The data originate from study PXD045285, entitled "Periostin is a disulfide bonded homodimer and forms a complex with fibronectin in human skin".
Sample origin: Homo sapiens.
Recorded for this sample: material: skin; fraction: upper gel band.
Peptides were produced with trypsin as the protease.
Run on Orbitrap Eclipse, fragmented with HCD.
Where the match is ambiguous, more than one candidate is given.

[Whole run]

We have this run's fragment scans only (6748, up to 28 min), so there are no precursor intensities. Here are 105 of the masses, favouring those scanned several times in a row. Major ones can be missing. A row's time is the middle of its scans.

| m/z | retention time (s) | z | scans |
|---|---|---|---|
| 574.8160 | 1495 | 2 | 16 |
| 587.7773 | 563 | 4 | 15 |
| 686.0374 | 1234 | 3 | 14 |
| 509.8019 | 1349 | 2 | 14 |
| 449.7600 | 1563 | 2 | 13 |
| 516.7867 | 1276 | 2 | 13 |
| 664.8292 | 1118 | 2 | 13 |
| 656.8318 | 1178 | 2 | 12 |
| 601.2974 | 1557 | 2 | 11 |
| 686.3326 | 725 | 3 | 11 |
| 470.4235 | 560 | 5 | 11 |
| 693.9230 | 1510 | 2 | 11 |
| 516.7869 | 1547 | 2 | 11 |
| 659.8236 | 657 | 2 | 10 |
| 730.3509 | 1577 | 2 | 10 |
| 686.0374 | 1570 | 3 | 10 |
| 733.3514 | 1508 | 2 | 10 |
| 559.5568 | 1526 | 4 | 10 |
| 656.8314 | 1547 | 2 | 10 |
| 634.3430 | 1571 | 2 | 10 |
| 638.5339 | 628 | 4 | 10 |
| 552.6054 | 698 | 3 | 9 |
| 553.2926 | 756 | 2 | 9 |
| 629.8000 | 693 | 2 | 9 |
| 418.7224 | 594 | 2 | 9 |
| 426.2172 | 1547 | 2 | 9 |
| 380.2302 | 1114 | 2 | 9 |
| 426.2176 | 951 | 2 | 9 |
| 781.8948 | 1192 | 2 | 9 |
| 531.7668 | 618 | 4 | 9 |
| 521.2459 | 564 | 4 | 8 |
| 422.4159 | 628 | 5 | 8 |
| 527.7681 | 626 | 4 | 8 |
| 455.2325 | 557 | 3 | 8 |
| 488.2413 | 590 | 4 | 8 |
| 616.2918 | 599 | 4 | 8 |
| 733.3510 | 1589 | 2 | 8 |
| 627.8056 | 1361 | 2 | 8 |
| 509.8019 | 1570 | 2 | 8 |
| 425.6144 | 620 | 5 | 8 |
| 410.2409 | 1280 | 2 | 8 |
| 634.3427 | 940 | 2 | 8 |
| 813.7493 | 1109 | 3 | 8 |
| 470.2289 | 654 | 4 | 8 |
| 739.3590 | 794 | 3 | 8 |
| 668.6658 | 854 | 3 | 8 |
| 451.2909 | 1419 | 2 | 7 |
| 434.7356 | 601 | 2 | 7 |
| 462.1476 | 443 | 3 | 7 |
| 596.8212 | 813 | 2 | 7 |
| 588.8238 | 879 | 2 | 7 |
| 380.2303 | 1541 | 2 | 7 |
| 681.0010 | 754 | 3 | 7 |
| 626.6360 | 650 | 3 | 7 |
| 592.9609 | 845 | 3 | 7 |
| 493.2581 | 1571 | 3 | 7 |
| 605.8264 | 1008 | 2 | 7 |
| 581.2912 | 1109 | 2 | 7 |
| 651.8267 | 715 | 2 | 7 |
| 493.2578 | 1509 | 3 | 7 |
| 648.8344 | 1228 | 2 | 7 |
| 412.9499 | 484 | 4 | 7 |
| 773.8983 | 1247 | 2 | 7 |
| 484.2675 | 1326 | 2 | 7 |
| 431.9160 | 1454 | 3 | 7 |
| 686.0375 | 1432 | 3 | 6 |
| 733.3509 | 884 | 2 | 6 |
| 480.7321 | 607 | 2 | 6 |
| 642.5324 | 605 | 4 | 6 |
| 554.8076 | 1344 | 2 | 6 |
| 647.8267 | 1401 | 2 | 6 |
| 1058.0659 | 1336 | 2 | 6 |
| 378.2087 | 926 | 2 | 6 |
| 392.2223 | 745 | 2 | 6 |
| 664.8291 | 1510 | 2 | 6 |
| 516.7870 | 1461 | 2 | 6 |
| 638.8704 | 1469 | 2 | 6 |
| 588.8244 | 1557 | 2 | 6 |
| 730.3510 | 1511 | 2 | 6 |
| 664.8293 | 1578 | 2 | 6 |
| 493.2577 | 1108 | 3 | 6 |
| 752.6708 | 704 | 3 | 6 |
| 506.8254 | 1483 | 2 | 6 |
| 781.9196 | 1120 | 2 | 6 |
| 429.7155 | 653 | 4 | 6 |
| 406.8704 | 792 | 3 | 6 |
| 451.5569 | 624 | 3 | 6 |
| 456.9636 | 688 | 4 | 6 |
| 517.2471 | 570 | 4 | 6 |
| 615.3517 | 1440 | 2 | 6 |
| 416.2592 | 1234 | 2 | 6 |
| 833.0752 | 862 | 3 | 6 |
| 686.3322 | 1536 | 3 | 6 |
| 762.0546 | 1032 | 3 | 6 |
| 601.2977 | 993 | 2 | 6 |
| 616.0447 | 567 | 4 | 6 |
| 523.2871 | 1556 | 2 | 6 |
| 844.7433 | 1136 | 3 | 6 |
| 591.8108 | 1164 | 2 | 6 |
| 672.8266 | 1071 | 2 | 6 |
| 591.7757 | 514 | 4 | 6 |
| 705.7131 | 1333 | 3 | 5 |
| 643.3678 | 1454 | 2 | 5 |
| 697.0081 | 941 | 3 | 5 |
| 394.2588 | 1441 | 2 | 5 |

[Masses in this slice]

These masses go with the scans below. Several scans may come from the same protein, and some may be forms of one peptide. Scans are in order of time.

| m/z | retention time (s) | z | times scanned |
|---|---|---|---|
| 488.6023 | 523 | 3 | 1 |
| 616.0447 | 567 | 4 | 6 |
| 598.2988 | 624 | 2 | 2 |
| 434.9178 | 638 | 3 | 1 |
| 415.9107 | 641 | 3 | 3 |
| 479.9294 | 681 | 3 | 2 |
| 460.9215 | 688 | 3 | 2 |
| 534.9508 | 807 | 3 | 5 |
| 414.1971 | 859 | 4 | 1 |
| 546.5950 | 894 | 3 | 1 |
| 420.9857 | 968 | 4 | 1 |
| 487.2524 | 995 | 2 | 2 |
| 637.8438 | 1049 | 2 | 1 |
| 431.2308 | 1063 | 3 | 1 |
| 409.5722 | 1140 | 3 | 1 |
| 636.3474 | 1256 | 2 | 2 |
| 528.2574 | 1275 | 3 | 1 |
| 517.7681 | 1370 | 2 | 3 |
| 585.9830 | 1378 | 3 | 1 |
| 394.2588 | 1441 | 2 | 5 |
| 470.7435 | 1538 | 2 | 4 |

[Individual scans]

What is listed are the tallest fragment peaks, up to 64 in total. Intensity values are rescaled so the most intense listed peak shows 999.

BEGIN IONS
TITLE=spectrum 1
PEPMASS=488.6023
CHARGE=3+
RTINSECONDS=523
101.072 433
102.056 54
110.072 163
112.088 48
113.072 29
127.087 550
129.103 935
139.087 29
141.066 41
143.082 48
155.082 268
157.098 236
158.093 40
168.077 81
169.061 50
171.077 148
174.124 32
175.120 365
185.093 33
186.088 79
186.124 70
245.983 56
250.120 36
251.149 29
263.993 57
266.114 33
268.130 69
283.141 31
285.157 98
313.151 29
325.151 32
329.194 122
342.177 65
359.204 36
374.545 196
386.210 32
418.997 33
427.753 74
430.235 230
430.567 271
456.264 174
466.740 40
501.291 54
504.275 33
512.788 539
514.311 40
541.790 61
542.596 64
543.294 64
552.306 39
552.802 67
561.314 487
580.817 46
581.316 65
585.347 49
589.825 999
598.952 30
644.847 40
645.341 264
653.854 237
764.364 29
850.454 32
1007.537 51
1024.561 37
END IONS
Fragment matches: no assignments
Peptide: no reliable match

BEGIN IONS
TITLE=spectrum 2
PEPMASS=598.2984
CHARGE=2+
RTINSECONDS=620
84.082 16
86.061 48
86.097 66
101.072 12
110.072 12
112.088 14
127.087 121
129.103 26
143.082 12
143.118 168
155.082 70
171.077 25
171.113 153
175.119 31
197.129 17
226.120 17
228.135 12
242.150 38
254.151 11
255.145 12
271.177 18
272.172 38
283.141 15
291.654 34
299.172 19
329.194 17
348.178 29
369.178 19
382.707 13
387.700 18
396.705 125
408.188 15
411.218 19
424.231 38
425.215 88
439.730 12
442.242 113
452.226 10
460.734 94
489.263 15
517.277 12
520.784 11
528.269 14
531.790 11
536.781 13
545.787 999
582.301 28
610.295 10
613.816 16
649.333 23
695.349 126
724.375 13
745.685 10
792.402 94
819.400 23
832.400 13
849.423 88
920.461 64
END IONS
Fragment matches: no assignments
Peptide: no peptide assigned

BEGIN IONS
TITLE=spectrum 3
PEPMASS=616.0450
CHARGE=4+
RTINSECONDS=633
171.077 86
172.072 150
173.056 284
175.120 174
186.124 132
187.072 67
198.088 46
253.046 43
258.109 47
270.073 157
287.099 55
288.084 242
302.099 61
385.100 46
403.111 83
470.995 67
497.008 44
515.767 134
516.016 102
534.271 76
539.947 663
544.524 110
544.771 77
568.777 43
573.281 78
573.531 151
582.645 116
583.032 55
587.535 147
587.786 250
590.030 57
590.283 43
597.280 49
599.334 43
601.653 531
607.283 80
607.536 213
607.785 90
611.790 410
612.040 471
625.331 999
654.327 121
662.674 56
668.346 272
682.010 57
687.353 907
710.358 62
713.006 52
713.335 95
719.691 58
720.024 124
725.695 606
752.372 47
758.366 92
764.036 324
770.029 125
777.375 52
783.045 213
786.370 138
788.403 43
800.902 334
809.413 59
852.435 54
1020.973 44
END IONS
Fragment matches: no assignments
Peptide: no confident match

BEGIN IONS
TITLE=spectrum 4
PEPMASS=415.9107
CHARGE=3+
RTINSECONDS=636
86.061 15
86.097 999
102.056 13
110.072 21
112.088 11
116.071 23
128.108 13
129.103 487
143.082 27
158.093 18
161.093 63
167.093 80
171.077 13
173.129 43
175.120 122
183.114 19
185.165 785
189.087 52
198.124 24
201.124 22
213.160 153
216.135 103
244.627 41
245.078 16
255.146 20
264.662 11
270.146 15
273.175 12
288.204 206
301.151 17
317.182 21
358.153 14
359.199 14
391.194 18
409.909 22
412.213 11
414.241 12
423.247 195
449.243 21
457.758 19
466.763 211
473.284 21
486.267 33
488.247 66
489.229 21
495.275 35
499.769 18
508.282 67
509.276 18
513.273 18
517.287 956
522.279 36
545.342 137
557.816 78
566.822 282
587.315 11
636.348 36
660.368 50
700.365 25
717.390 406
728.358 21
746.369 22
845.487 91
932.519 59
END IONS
Fragment matches: 86.097 is immonium L/I | 102.056 is immonium E | 112.088 is immonium R-NH3 | 158.093 is y1-NH3 | 161.093 is internal TS-CO | 171.077 is internal TS-H2O | 173.129 is internal VT-CO | 175.120 is y1 | 183.114 is internal VT-H2O | 185.165 is a2 | 189.087 is internal TS | 198.124 is internal SK-H2O | 201.124 is internal VT | 213.160 is b2 | 216.135 is internal SK | 264.662 is y4-NH3²⁺ | 273.175 is y4²⁺ | 288.204 is y2 | 301.151 is internal KGD | 317.182 is internal TSK | 359.199 is y6²⁺ | 409.909 is parent-H2O³⁺ | 414.241 is y7-H2O²⁺ | 423.247 is y7²⁺ | 457.758 is y8-H2O²⁺ | 466.763 is y8²⁺ | 508.282 is y9-H2O²⁺ | 517.287 is y9²⁺ | 545.342 is y4 | 557.816 is y10-H2O²⁺ | 566.822 is y10²⁺ | 660.368 is y5 | 700.365 is y6-NH3 | 717.390 is y6 | 845.487 is y7 | 932.519 is y8
Peptide: LVTSKGDKELR
How sure: secure, 99%
Source protein: Fibrinogen alpha chain (FGA, P02671)

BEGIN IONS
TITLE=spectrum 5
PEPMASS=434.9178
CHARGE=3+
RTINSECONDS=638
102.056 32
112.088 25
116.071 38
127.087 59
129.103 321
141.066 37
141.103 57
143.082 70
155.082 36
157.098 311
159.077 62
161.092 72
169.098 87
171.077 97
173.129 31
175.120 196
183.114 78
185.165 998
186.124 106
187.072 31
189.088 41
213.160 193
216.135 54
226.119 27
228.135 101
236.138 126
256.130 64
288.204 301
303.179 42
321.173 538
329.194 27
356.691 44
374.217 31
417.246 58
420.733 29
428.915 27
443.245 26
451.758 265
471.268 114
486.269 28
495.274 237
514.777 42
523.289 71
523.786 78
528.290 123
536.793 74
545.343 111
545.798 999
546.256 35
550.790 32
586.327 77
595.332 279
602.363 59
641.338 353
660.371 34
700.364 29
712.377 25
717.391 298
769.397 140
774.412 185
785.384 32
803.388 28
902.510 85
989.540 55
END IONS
Fragment matches: 102.056 is immonium E | 112.088 is immonium R-NH3 | 161.092 is internal TS-CO | 171.077 is internal TS-H2O | 175.120 is y1 | 185.165 is a2 | 189.088 is internal TS | 213.160 is b2 | 288.204 is y2 | 417.246 is y3 | 428.915 is parent-H2O³⁺ | 443.245 is y7-NH3²⁺ | 451.758 is y7²⁺ | 486.269 is y8-H2O²⁺ | 495.274 is y8²⁺ | 536.793 is y9-H2O²⁺ | 545.343 is y4 | 545.798 is y9²⁺ | 586.327 is y10-H2O²⁺ | 595.332 is y10²⁺ | 660.371 is y5 | 700.364 is y6-NH3 | 717.391 is y6 | 902.510 is y7 | 989.540 is y8
Peptide: LVTSK(cam)GDKELR
How sure: uncertain, 45%
Lower-ranked matches: LVTSKGDK(cam)ELR (outside chance, 25%)
The site of the modification is ambiguous.
Source protein: Fibrinogen alpha chain (FGA, P02671), if the peptide is right

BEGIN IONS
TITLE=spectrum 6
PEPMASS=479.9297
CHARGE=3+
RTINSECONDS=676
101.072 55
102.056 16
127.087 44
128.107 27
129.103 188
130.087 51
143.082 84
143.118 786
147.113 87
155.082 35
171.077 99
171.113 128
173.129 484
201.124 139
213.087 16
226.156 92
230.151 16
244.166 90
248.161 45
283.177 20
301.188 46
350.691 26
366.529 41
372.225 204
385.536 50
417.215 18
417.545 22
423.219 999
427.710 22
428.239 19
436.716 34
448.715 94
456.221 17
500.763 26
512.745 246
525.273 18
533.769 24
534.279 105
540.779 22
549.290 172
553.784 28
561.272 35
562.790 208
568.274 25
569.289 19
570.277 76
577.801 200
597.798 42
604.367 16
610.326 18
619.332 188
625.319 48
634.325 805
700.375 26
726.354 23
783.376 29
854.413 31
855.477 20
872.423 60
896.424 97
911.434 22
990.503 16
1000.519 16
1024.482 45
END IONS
Fragment matches: 102.056 is immonium E | 129.103 is y1-H2O | 130.087 is y1-NH3 | 147.113 is y1 | 173.129 is a2 | 201.124 is b2 | 230.151 is y2-H2O | 248.161 is y2 | 428.239 is y7²⁺ | 525.273 is y9-H2O²⁺ | 534.279 is y9²⁺ | 553.784 is y10-H2O²⁺ | 562.790 is y10²⁺ | 604.367 is y5 | 610.326 is y11-H2O²⁺ | 619.332 is y11²⁺ | 855.477 is y7
Peptide: TVIGPDGH(cam)KEVTK
How sure: favoured, 70%
Source protein: Fibrinogen alpha chain (FGA, P02671), if the peptide is right

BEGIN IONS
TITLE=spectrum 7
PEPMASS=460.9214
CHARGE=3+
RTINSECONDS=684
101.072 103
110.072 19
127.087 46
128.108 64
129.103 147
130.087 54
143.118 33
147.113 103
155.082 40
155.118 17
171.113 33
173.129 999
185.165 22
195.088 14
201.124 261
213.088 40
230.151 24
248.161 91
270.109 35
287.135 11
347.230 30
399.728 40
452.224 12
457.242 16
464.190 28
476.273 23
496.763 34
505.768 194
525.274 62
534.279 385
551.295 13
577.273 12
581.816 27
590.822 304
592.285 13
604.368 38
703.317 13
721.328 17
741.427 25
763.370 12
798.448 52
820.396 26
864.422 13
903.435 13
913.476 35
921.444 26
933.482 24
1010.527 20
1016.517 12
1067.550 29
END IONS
Fragment matches: 110.072 is immonium H | 127.087 is internal GP-CO | 129.103 is y1-H2O | 130.087 is y1-NH3 | 143.118 is internal IG-CO | 147.113 is y1 | 155.082 is internal GP | 171.113 is internal IG | 173.129 is a2 | 195.088 is internal GH | 201.124 is b2 | 213.088 is internal PD | 230.151 is y2-H2O | 248.161 is y2 | 270.109 is internal GPD | 347.230 is y3 | 399.728 is y7²⁺ | 452.224 is internal GHKE | 457.242 is y8²⁺ | 476.273 is y4 | 496.763 is y9-H2O²⁺ | 505.768 is y9²⁺ | 525.274 is y10-H2O²⁺ | 534.279 is y10²⁺ | 581.816 is y11-H2O²⁺ | 590.822 is y11²⁺ | 604.368 is y5 | 741.427 is y6 | 798.448 is y7 | 913.476 is y8 | 1010.527 is y9 | 1016.517 is b10-H2O | 1067.550 is y10
Peptide: TVIGPDGHKEVTK
How sure: secure, 99%
Source protein: Fibrinogen alpha chain (FGA, P02671)

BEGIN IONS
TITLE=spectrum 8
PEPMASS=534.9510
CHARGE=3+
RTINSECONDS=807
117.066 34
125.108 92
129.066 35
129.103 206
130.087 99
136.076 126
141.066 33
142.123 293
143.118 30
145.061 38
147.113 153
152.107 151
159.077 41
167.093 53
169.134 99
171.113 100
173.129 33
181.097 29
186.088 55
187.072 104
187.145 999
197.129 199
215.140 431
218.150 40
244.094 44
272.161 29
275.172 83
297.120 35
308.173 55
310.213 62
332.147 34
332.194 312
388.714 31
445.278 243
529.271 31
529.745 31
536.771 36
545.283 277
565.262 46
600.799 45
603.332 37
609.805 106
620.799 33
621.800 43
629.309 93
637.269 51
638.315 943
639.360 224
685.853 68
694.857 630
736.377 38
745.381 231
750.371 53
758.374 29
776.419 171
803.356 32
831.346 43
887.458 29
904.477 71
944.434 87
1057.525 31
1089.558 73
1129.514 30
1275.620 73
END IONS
Fragment matches: 129.066 is internal GA | 129.103 is y1-H2O | 130.087 is y1-NH3 | 143.118 is internal IG-CO | 147.113 is y1 | 159.077 is internal GE-CO | 171.113 is internal IG | 186.088 is internal GQ | 187.072 is internal GE | 187.145 is a2 | 197.129 is b2-H2O | 215.140 is b2 | 218.150 is y2 | 244.094 is internal GEG | 272.161 is internal TIG | 275.172 is y3 | 308.173 is internal H(cam)L | 310.213 is b3-H2O | 332.147 is internal HH(cam) | 332.194 is y4 | 388.714 is y7²⁺ | 445.278 is y5 | 529.271 is parent-NH3³⁺ | 536.771 is y10-NH3²⁺ | 545.283 is y10²⁺ | 600.799 is y11-H2O²⁺ | 609.805 is y11²⁺ | 629.309 is y12-H2O²⁺ | 638.315 is y12²⁺ | 639.360 is y6 | 685.853 is y13-H2O²⁺ | 694.857 is y13²⁺ | 736.377 is y14-H2O²⁺ | 745.381 is y14²⁺ | 776.419 is y7 | 887.458 is y8-NH3 | 904.477 is y8 | 1089.558 is y10 | 1275.620 is y12
Peptide: LTIGEGQQHH(cam)LGGAK
How sure: favoured, 75%
Source protein: Fibrinogen gamma chain (FGG, P02679), if the peptide is right

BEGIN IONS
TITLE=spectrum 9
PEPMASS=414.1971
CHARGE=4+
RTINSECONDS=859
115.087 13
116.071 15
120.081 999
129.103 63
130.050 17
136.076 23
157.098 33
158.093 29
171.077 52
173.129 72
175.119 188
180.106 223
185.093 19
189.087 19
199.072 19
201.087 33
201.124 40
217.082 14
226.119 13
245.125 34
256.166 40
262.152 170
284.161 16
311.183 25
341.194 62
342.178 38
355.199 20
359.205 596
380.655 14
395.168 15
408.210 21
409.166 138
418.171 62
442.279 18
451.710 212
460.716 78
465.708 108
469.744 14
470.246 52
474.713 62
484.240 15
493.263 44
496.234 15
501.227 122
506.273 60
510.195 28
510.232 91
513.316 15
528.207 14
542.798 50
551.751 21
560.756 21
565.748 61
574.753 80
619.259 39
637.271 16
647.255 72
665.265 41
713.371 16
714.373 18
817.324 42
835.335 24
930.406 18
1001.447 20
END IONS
Fragment matches: 120.081 is immonium F | 157.098 is internal PS-CO | 158.093 is y1-NH3 | 171.077 is internal P(ox)G | 175.119 is y1 | 180.106 is y3²⁺ | 185.093 is internal PS | 189.087 is a2 | 199.072 is b2-H2O | 201.087 is internal AE | 217.082 is b2 | 245.125 is y2-NH3 | 262.152 is y2 | 284.161 is internal P(ox)GI | 341.194 is y3-H2O | 342.178 is y3-NH3 | 355.199 is internal P(ox)GIA | 359.205 is y3 | 380.655 is b7-H2O²⁺ | 409.166 is b8-H2O²⁺ | 418.171 is b8²⁺ | 465.708 is b9-H2O²⁺ | 474.713 is b9²⁺ | 484.240 is internal P(ox)GIAE | 501.227 is b10-H2O²⁺ | 506.273 is y4 | 510.195 is b5-H2O | 510.232 is b10²⁺ | 528.207 is b5 | 565.748 is b11-H2O²⁺ | 574.753 is b11²⁺ | 637.271 is a6 | 647.255 is b6-H2O | 665.265 is b6 | 817.324 is b8-H2O | 835.335 is b8 | 930.406 is b9-H2O | 1001.447 is b10-H2O
Peptide: ESSSHHP(ox)GIAEFPSR
How sure: favoured, 75%
Source protein: Fibrinogen alpha chain (FGA, P02671), if the peptide is right

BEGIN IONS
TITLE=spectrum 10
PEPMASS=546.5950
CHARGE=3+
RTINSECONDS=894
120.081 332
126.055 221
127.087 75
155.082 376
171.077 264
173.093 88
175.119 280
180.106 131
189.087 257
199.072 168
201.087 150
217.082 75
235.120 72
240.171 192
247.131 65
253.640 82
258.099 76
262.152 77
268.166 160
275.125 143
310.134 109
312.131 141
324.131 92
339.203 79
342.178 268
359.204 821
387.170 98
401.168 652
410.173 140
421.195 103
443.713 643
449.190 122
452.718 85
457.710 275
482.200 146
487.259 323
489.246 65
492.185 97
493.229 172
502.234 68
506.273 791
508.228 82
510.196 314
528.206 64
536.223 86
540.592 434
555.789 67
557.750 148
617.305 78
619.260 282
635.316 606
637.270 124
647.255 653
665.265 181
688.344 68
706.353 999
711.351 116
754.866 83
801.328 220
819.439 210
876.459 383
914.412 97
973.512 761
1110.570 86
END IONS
Fragment matches: 120.081 is immonium F | 127.087 is internal PG-CO | 155.082 is internal PG | 173.093 is internal AE-CO | 175.119 is y1 | 180.106 is y3²⁺ | 189.087 is a2 | 199.072 is b2-H2O | 201.087 is internal AE | 217.082 is b2 | 235.120 is internal HP | 247.131 is internal HH-CO | 253.640 is y4²⁺ | 262.152 is y2 | 268.166 is internal PGI | 275.125 is internal HH | 312.131 is internal SSH | 324.131 is b6-H2O²⁺ | 339.203 is internal PGIA | 342.178 is y3-NH3 | 359.204 is y3 | 401.168 is b8-H2O²⁺ | 410.173 is b8²⁺ | 449.190 is internal SSHH | 457.710 is b9-H2O²⁺ | 487.259 is y9²⁺ | 489.246 is y4-NH3 | 493.229 is b10-H2O²⁺ | 502.234 is b10²⁺ | 506.273 is y4 | 510.196 is b5-H2O | 528.206 is b5 | 540.592 is parent-H2O³⁺ | 555.789 is y10²⁺ | 557.750 is b11-H2O²⁺ | 617.305 is y5-H2O | 635.316 is y5 | 637.270 is a6 | 647.255 is b6-H2O | 665.265 is b6 | 688.344 is y6-H2O | 706.353 is y6 | 711.351 is y13²⁺ | 754.866 is y14²⁺ | 801.328 is b8-H2O | 819.439 is y7 | 876.459 is y8 | 914.412 is b9-H2O | 973.512 is y9 | 1110.570 is y10
Peptide: ESSSHHPGIAEFPSR
How sure: secure, 99%
Source protein: Fibrinogen alpha chain (FGA, P02671)

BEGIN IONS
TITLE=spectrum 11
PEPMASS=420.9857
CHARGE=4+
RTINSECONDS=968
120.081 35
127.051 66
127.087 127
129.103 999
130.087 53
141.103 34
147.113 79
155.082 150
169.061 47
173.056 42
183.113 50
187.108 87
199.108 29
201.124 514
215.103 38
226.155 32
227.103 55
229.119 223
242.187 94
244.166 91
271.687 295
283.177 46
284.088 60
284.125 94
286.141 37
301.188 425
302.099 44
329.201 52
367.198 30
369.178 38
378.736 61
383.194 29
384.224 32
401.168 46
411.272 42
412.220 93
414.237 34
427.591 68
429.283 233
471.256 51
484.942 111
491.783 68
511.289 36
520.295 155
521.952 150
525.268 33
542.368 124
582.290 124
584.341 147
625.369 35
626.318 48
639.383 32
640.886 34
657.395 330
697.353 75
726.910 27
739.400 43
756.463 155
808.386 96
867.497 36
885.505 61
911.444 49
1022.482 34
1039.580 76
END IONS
Fragment matches: 127.087 is internal GP-CO | 129.103 is y1-H2O | 130.087 is y1-NH3 | 147.113 is y1 | 155.082 is internal GP | 173.056 is internal GD | 187.108 is internal VD-CO | 199.108 is internal PE-CO | 201.124 is a2 | 215.103 is internal VD | 226.155 is y2-H2O | 227.103 is internal PE | 229.119 is b2 | 242.187 is internal LK | 244.166 is y2 | 271.687 is y5²⁺ | 283.177 is y3-H2O | 284.088 is internal EGD-H2O | 284.125 is internal GPE | 286.141 is b3 | 301.188 is y3 | 302.099 is internal EGD | 329.201 is y6²⁺ | 378.736 is y7²⁺ | 383.194 is internal GPEV | 401.168 is b4 | 411.272 is y4-H2O | 412.220 is internal KGPE | 414.237 is internal GDLK | 427.591 is y12³⁺ | 429.283 is y4 | 484.942 is y14³⁺ | 491.783 is y9²⁺ | 511.289 is y10-H2O²⁺ | 520.295 is y10²⁺ | 542.368 is y5 | 584.341 is y11²⁺ | 639.383 is y6-H2O | 640.886 is y12²⁺ | 657.395 is y6 | 726.910 is y14²⁺ | 756.463 is y7 | 867.497 is y8-H2O | 885.505 is y8 | 1039.580 is y10
Peptide: VEGDLKGPEVDIKGPK
How sure: uncertain, 50%
Lower-ranked matches: VEGDLKGPEVDLKGPK (uncertain, 50%)
I/L variants: identical fragment masses.
Source protein: Neuroblast differentiation-associated protein AHNAK (AHNAK, Q09666)

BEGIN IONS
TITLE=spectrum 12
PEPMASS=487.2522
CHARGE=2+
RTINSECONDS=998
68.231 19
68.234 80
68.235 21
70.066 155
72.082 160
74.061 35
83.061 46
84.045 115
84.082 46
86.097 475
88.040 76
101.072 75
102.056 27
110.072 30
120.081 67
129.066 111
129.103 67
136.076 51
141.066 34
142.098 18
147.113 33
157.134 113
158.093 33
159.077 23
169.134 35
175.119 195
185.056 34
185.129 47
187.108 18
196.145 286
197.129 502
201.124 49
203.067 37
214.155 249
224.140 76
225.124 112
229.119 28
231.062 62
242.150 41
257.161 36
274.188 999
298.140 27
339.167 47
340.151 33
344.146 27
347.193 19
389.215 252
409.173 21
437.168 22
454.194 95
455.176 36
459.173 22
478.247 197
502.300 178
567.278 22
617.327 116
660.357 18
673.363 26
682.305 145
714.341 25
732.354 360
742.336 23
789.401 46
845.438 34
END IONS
Fragment matches: 72.082 is immonium V | 84.045 is immonium Q-NH3 | 86.097 is immonium L/I | 88.040 is immonium D | 101.072 is a1 | 158.093 is y1-NH3 | 175.119 is y1 | 201.124 is internal ID-CO | 203.067 is internal DD-CO | 214.155 is a2 | 224.140 is b2-H2O | 225.124 is b2-NH3 | 229.119 is internal ID | 231.062 is internal DD | 242.150 is b2 | 257.161 is y2-NH3 | 274.188 is y2 | 339.167 is b3-H2O | 340.151 is b3-NH3 | 344.146 is internal IDD | 389.215 is y3 | 454.194 is b4-H2O | 455.176 is b4-NH3 | 459.173 is internal DDID | 478.247 is parent-H2O²⁺ | 502.300 is y4 | 567.278 is b5-H2O | 617.327 is y5 | 682.305 is b6-H2O | 714.341 is y6-H2O | 732.354 is y6 | 845.438 is y7
Peptide: QIDDIDVR
How sure: secure, 99%
Source protein: Apolipoprotein B-100 (APOB, P04114)

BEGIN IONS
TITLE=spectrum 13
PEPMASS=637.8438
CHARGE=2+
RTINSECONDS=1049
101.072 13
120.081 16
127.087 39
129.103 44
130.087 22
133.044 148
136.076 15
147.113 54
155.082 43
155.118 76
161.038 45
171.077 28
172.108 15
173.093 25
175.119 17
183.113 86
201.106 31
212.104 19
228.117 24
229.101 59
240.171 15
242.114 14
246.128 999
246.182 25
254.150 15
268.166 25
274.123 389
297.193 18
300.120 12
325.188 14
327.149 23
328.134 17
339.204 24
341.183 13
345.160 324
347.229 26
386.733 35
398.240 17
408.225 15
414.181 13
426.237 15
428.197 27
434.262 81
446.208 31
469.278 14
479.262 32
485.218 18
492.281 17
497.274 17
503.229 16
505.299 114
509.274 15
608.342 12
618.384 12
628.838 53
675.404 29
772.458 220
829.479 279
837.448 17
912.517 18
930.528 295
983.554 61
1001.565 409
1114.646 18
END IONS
Fragment matches: 127.087 is internal GP-CO | 129.103 is y1-H2O | 130.087 is y1-NH3 | 133.044 is a1 | 147.113 is y1 | 155.082 is internal GP | 173.093 is internal AT | 212.104 is internal GPG | 246.128 is a2 | 246.182 is y2 | 268.166 is internal PGI | 274.123 is b2 | 325.188 is internal GPGI | 327.149 is b3-H2O | 339.204 is internal PGIA | 345.160 is b3 | 347.229 is y3 | 386.733 is y8²⁺ | 426.237 is internal PGIAS | 428.197 is b4-H2O | 434.262 is y4 | 446.208 is b4 | 485.218 is b5-H2O | 492.281 is y11-H2O²⁺ | 503.229 is b5 | 505.299 is y5 | 618.384 is y6 | 628.838 is parent-H2O²⁺ | 675.404 is y7 | 772.458 is y8 | 829.479 is y9 | 912.517 is y10-H2O | 930.528 is y10 | 983.554 is y11-H2O | 1001.565 is y11 | 1114.646 is y12
Peptide: C(cam)LATGPGIASTVK
How sure: secure, 99%
Source protein: Filamin-B (FLNB, O75369)

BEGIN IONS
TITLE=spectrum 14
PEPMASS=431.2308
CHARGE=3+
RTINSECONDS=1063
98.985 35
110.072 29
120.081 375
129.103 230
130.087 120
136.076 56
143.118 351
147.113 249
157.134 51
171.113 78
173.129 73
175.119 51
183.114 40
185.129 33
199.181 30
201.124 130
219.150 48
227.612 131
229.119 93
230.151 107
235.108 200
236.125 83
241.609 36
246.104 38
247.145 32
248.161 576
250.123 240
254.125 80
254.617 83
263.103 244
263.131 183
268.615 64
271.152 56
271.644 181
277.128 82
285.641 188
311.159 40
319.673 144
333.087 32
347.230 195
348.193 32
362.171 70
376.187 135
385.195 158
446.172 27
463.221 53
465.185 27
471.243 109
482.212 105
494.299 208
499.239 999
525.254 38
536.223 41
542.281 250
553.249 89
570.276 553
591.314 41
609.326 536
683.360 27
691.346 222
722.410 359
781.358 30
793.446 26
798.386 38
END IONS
Fragment matches: 120.081 is immonium F | 129.103 is y1-H2O | 130.087 is y1-NH3 | 147.113 is y1 | 157.134 is internal AL-CO | 173.129 is internal VT-CO | 183.114 is internal VT-H2O | 185.129 is internal AL | 201.124 is internal VT | 219.150 is internal FV-CO | 229.119 is internal LD | 230.151 is y2-H2O | 235.108 is internal DF-CO | 241.609 is b4-NH3²⁺ | 247.145 is internal FV | 248.161 is y2 | 250.123 is b4²⁺ | 254.125 is b2-NH3 | 263.103 is internal DF | 271.152 is b2 | 277.128 is b5-NH3²⁺ | 285.641 is b5²⁺ | 347.230 is y3 | 348.193 is internal FVT | 362.171 is internal DFV | 376.187 is internal LDF | 385.195 is b3 | 463.221 is internal DFVT | 471.243 is a4 | 482.212 is b4-NH3 | 494.299 is y4 | 499.239 is b4 | 542.281 is a5 | 553.249 is b5-NH3 | 570.276 is b5 | 591.314 is y5-H2O | 609.326 is y5 | 683.360 is b6 | 722.410 is y6 | 781.358 is b7-NH3 | 793.446 is y7 | 798.386 is b7
Peptide: NRNNALDFVTK
How sure: secure, 99%
Source protein: Apolipoprotein B-100 (APOB, P04114)

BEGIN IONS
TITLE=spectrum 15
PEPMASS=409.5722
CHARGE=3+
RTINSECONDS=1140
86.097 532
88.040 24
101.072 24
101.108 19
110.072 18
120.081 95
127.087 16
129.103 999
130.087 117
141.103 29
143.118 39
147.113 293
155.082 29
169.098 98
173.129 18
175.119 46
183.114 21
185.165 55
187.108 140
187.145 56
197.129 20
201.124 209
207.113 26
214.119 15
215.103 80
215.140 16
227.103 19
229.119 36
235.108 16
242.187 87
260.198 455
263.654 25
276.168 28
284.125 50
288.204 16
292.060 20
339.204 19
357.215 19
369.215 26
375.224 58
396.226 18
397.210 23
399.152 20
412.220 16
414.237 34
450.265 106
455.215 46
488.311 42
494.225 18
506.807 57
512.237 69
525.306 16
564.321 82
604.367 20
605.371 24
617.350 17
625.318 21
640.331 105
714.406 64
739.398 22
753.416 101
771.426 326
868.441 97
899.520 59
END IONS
Fragment matches: 86.097 is immonium L/I | 88.040 is immonium D | 101.108 is immonium K | 127.087 is internal GP-CO | 129.103 is y1-H2O | 130.087 is y1-NH3 | 147.113 is y1 | 155.082 is internal GP | 187.108 is a2 | 201.124 is internal DL-CO | 215.103 is b2 | 227.103 is internal PE | 229.119 is internal DL | 242.187 is y2-H2O | 260.198 is y2 | 284.125 is internal GPE | 357.215 is y3-H2O | 375.224 is y3 | 397.210 is internal GPEI | 412.220 is internal KGPE | 414.237 is internal DLKG | 450.265 is y8²⁺ | 455.215 is internal PEID | 488.311 is y4 | 506.807 is y9²⁺ | 564.321 is y10²⁺ | 617.350 is y5 | 714.406 is y6 | 739.398 is b7 | 753.416 is y7-H2O | 771.426 is y7 | 899.520 is y8
Peptide: VDLKGPEIDIK
How sure: secure, 99%
Source protein: Protein AHNAK2 (AHNAK2, Q8IVF2)

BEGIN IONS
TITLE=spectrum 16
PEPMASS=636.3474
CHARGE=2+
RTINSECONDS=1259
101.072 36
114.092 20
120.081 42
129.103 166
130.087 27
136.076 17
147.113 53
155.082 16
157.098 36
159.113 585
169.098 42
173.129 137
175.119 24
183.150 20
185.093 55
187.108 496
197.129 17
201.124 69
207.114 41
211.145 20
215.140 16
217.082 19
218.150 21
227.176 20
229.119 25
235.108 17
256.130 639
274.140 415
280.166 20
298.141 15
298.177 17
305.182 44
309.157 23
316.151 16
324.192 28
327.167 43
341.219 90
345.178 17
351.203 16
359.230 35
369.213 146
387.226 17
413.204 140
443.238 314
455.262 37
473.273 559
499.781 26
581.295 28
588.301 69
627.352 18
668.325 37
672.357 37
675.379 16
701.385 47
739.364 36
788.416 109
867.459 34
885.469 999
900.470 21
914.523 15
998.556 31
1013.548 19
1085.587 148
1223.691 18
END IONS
Fragment matches: 129.103 is y1-H2O | 130.087 is y1-NH3 | 147.113 is y1 | 157.098 is internal PS-CO | 159.113 is a2 | 169.098 is b2-H2O | 183.150 is internal LP-CO | 185.093 is internal PS | 187.108 is b2 | 201.124 is y2-NH3 | 211.145 is internal LP | 218.150 is y2 | 229.119 is internal LD | 256.130 is b3-H2O | 274.140 is b3 | 280.166 is internal SLP-H2O | 298.141 is internal SLD-H2O | 298.177 is internal SLP | 305.182 is y3 | 316.151 is internal SLD | 327.167 is internal PASA | 359.230 is a4 | 369.213 is b4-H2O | 387.226 is b4 | 413.204 is internal PSLD | 443.238 is y9²⁺ | 455.262 is y5-H2O | 473.273 is y5 | 499.781 is y10²⁺ | 581.295 is internal PSLDPA | 588.301 is y6 | 701.385 is y7 | 788.416 is y8 | 867.459 is y9-H2O | 885.469 is y9 | 998.556 is y10 | 1085.587 is y11
Peptide: SVSLPSLDPASAK
How sure: secure, 99%
Source protein: Apolipoprotein B-100 (APOB, P04114)
Likely interfering peptide: KDTVIKPLLVEPEGLEK, 3+, precursor 636.71. Ions: 345.178 is b3 | 672.357 is y6 | 900.470 is y8 | 1013.548 is y9 | 1223.691 is y11

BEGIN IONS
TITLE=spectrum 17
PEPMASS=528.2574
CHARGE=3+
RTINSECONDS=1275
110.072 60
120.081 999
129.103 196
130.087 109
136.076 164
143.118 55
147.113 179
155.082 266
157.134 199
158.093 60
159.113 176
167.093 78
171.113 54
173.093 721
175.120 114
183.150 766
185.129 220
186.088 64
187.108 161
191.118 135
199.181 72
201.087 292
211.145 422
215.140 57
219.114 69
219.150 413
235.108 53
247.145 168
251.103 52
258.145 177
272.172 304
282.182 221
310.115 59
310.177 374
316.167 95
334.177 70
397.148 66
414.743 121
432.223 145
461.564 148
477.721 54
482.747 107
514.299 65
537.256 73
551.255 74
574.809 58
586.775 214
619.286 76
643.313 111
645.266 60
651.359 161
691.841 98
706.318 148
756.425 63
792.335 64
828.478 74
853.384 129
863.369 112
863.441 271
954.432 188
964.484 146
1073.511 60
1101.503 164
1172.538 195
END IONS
Fragment matches: 110.072 is immonium H | 120.081 is immonium F | 129.103 is y1-H2O | 130.087 is y1-NH3 | 136.076 is immonium Y | 147.113 is y1 | 157.134 is internal LA-CO | 173.093 is a2 | 183.150 is internal PL-CO | 185.129 is internal LA | 191.118 is internal AF-CO | 201.087 is b2 | 211.145 is internal PL | 219.114 is internal AF | 235.108 is internal FS | 282.182 is internal PLA | 310.115 is internal H(cam)D | 310.177 is y2 | 397.148 is internal SH(cam)D | 461.564 is y11³⁺ | 477.721 is y7²⁺ | 551.255 is y8²⁺ | 586.775 is y9²⁺ | 619.286 is y4 | 643.313 is y10²⁺ | 691.841 is y11²⁺ | 706.318 is y5 | 853.384 is y6 | 954.432 is y7 | 964.484 is b9 | 1101.503 is y8 | 1172.538 is y9
Peptide: AEPLAFTFSH(cam)DYK
How sure: favoured, 70%
Lower-ranked matches: AEPLAFTFSHD(cam)YK (outside chance, 5%)
The site of the modification is ambiguous.
Source protein: Apolipoprotein B-100 (APOB, P04114), if the peptide is right

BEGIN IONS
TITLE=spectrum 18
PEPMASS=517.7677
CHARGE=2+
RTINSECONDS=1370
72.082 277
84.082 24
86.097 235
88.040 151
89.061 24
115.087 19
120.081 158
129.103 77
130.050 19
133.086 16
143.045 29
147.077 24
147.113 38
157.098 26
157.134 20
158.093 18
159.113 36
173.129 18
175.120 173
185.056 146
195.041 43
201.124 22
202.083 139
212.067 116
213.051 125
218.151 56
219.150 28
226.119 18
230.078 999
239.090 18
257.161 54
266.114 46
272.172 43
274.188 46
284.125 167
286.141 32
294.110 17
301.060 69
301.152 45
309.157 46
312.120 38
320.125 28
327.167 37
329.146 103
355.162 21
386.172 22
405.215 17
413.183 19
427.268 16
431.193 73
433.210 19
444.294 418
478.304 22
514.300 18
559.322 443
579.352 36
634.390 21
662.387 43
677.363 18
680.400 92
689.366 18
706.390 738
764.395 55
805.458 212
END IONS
Fragment matches: 72.082 is immonium V | 86.097 is immonium L/I | 88.040 is a1 | 120.081 is immonium F | 158.093 is y1-NH3 | 175.120 is y1 | 202.083 is a2 | 212.067 is b2-H2O | 213.051 is b2-NH3 | 230.078 is b2 | 257.161 is y2-NH3 | 274.188 is y2 | 286.141 is internal DGL | 301.152 is a3 | 312.120 is b3-NH3 | 320.125 is internal FDG | 329.146 is b3 | 427.268 is y4-NH3 | 433.210 is internal FDGL | 444.294 is y4 | 559.322 is y5 | 689.366 is y6-NH3 | 706.390 is y6 | 805.458 is y7
Peptide: DNVFDGLVR
How sure: secure, 99%
Source protein: Apolipoprotein B-100 (APOB, P04114)

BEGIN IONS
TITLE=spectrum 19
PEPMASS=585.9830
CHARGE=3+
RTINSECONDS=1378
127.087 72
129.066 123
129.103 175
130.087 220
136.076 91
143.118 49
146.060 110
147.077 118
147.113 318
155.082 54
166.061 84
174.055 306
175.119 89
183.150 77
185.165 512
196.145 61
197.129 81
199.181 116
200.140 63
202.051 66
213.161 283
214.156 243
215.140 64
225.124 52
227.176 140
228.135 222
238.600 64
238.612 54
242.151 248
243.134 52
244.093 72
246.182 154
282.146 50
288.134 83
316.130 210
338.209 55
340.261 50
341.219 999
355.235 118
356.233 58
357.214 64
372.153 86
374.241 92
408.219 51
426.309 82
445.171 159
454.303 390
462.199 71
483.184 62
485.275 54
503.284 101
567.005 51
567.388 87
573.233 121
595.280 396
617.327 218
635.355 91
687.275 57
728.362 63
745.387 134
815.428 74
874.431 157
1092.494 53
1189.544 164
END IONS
Fragment matches: 129.103 is y1-H2O | 130.087 is y1-NH3 | 147.113 is y1 | 185.165 is a2 | 199.181 is internal IL-CO | 200.140 is internal VQ-CO | 213.161 is b2 | 214.156 is internal QI-CO | 227.176 is internal IL | 228.135 is internal VQ | 242.151 is internal QI | 244.093 is internal NE | 246.182 is y2 | 288.134 is internal PW(diox)-CO | 316.130 is internal PW(diox) | 341.219 is b3 | 355.235 is internal QIL | 356.233 is y3-H2O | 357.214 is y3-NH3 | 372.153 is internal EQN | 374.241 is y3 | 426.309 is a4 | 445.171 is internal PW(diox)E | 454.303 is b4 | 485.275 is y4-H2O | 503.284 is y4 | 567.388 is b5 | 573.233 is internal PW(diox)EQ | 595.280 is y9²⁺ | 617.327 is y5 | 687.275 is internal PW(diox)EQN | 728.362 is y6-NH3 | 745.387 is y6 | 874.431 is y7 | 1092.494 is y8 | 1189.544 is y9
Peptide: IVQILPW(diox)EQNEQVK
How sure: probable, 90%
Source protein: Apolipoprotein B-100 (APOB, P04114)

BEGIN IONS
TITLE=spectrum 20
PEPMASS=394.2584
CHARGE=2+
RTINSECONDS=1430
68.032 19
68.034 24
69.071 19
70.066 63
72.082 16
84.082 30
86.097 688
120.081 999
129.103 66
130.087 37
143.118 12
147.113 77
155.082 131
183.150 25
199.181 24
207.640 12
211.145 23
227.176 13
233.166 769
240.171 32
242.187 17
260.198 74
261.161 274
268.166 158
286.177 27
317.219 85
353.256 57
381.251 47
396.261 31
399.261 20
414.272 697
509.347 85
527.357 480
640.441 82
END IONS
Fragment matches: 70.066 is immonium P | 84.082 is immonium K-NH3 | 86.097 is immonium L/I | 120.081 is immonium F | 129.103 is y1-H2O | 130.087 is y1-NH3 | 147.113 is y1 | 155.082 is internal PG | 183.150 is internal IP-CO | 199.181 is internal II-CO | 207.640 is y4²⁺ | 211.145 is internal IP | 227.176 is internal II | 233.166 is a2 | 242.187 is y2-H2O | 260.198 is y2 | 261.161 is b2 | 268.166 is internal IPG | 317.219 is y3 | 381.251 is internal IIPG | 396.261 is y4-H2O | 414.272 is y4 | 527.357 is y5 | 640.441 is y6
Peptide: FIIPGLK
How sure: secure, 99%
Source protein: Apolipoprotein B-100 (APOB, P04114)

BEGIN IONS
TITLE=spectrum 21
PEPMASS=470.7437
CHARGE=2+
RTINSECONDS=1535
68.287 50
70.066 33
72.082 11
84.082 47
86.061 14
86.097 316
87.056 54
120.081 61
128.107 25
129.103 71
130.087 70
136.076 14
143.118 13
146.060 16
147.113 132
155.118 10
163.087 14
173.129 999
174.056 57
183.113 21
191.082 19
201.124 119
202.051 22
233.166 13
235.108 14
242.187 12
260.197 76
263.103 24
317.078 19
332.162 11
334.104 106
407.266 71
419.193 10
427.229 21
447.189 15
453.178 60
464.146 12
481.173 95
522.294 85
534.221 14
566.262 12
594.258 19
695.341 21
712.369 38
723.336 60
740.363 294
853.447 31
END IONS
Fragment matches: 84.082 is immonium K-NH3 | 86.097 is immonium L/I | 120.081 is immonium F | 129.103 is y1-H2O | 130.087 is y1-NH3 | 147.113 is y1 | 173.129 is a2 | 183.113 is b2-H2O | 201.124 is b2 | 235.108 is internal DF-CO | 242.187 is y2-H2O | 260.197 is y2 | 263.103 is internal DF | 332.162 is internal LW(diox) | 334.104 is internal W(diox)D | 407.266 is y3 | 419.193 is b3 | 427.229 is y6²⁺ | 447.189 is internal LW(diox)D | 481.173 is internal W(diox)DF | 522.294 is y4 | 534.221 is b4 | 594.258 is internal LW(diox)DF | 723.336 is y5-NH3 | 740.363 is y5 | 853.447 is y6
Peptide: SLW(diox)DFLK
How sure: probable, 90%
Source protein: Apolipoprotein B-100 (APOB, P04114)

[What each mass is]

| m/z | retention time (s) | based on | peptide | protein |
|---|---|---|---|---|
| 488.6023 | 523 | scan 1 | not assigned | - |
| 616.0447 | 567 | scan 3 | not assigned | - |
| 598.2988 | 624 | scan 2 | not assigned | - |
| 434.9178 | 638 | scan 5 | LVTSK(cam)GDKELR (only a guess) | FGA, if the peptide is right |
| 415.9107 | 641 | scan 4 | LVTSKGDKELR | FGA |
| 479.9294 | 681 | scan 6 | TVIGPDGH(cam)KEVTK (uncertain) | FGA, if the peptide is right |
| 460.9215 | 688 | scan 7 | TVIGPDGHKEVTK | FGA |
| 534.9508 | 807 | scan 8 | LTIGEGQQHH(cam)LGGAK (uncertain) | FGG, if the peptide is right |
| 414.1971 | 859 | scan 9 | ESSSHHP(ox)GIAEFPSR (uncertain) | FGA, if the peptide is right |
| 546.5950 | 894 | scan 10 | ESSSHHPGIAEFPSR | FGA |
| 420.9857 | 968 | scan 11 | VEGDLKGPEVDIKGPK (I or L uncertain) | AHNAK |
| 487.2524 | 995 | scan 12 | QIDDIDVR | APOB |
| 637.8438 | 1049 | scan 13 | C(cam)LATGPGIASTVK | FLNB |
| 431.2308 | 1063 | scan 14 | NRNNALDFVTK | APOB |
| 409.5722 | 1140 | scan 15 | VDLKGPEIDIK | AHNAK2 |
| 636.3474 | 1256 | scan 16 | SVSLPSLDPASAK | APOB |
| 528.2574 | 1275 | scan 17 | AEPLAFTFSH(cam)DYK (uncertain) | APOB, if the peptide is right |
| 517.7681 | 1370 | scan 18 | DNVFDGLVR | APOB |
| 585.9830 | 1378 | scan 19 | IVQILPW(diox)EQNEQVK | APOB |
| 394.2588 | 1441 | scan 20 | FIIPGLK | APOB |
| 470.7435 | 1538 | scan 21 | SLW(diox)DFLK | APOB |

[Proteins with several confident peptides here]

- Scans 4, 7 and 10: 3 peptides of Fibrinogen alpha chain (FGA, P02671). These scans cover residues 433-443, 468-480 and 559-573 of its 866 residues. Scans 5, 6 and 9 may belong here too.
- Scans 12, 14, 16, 18, 19, 20 and 21: 7 peptides of Apolipoprotein B-100 (APOB, P04114). These scans cover residues 577-590, 642-654, 3211-3221, 3683-3689, 3730-3736, 4122-4129 and 4169-4177 of its 4563 residues. Scan 17 may belong here too.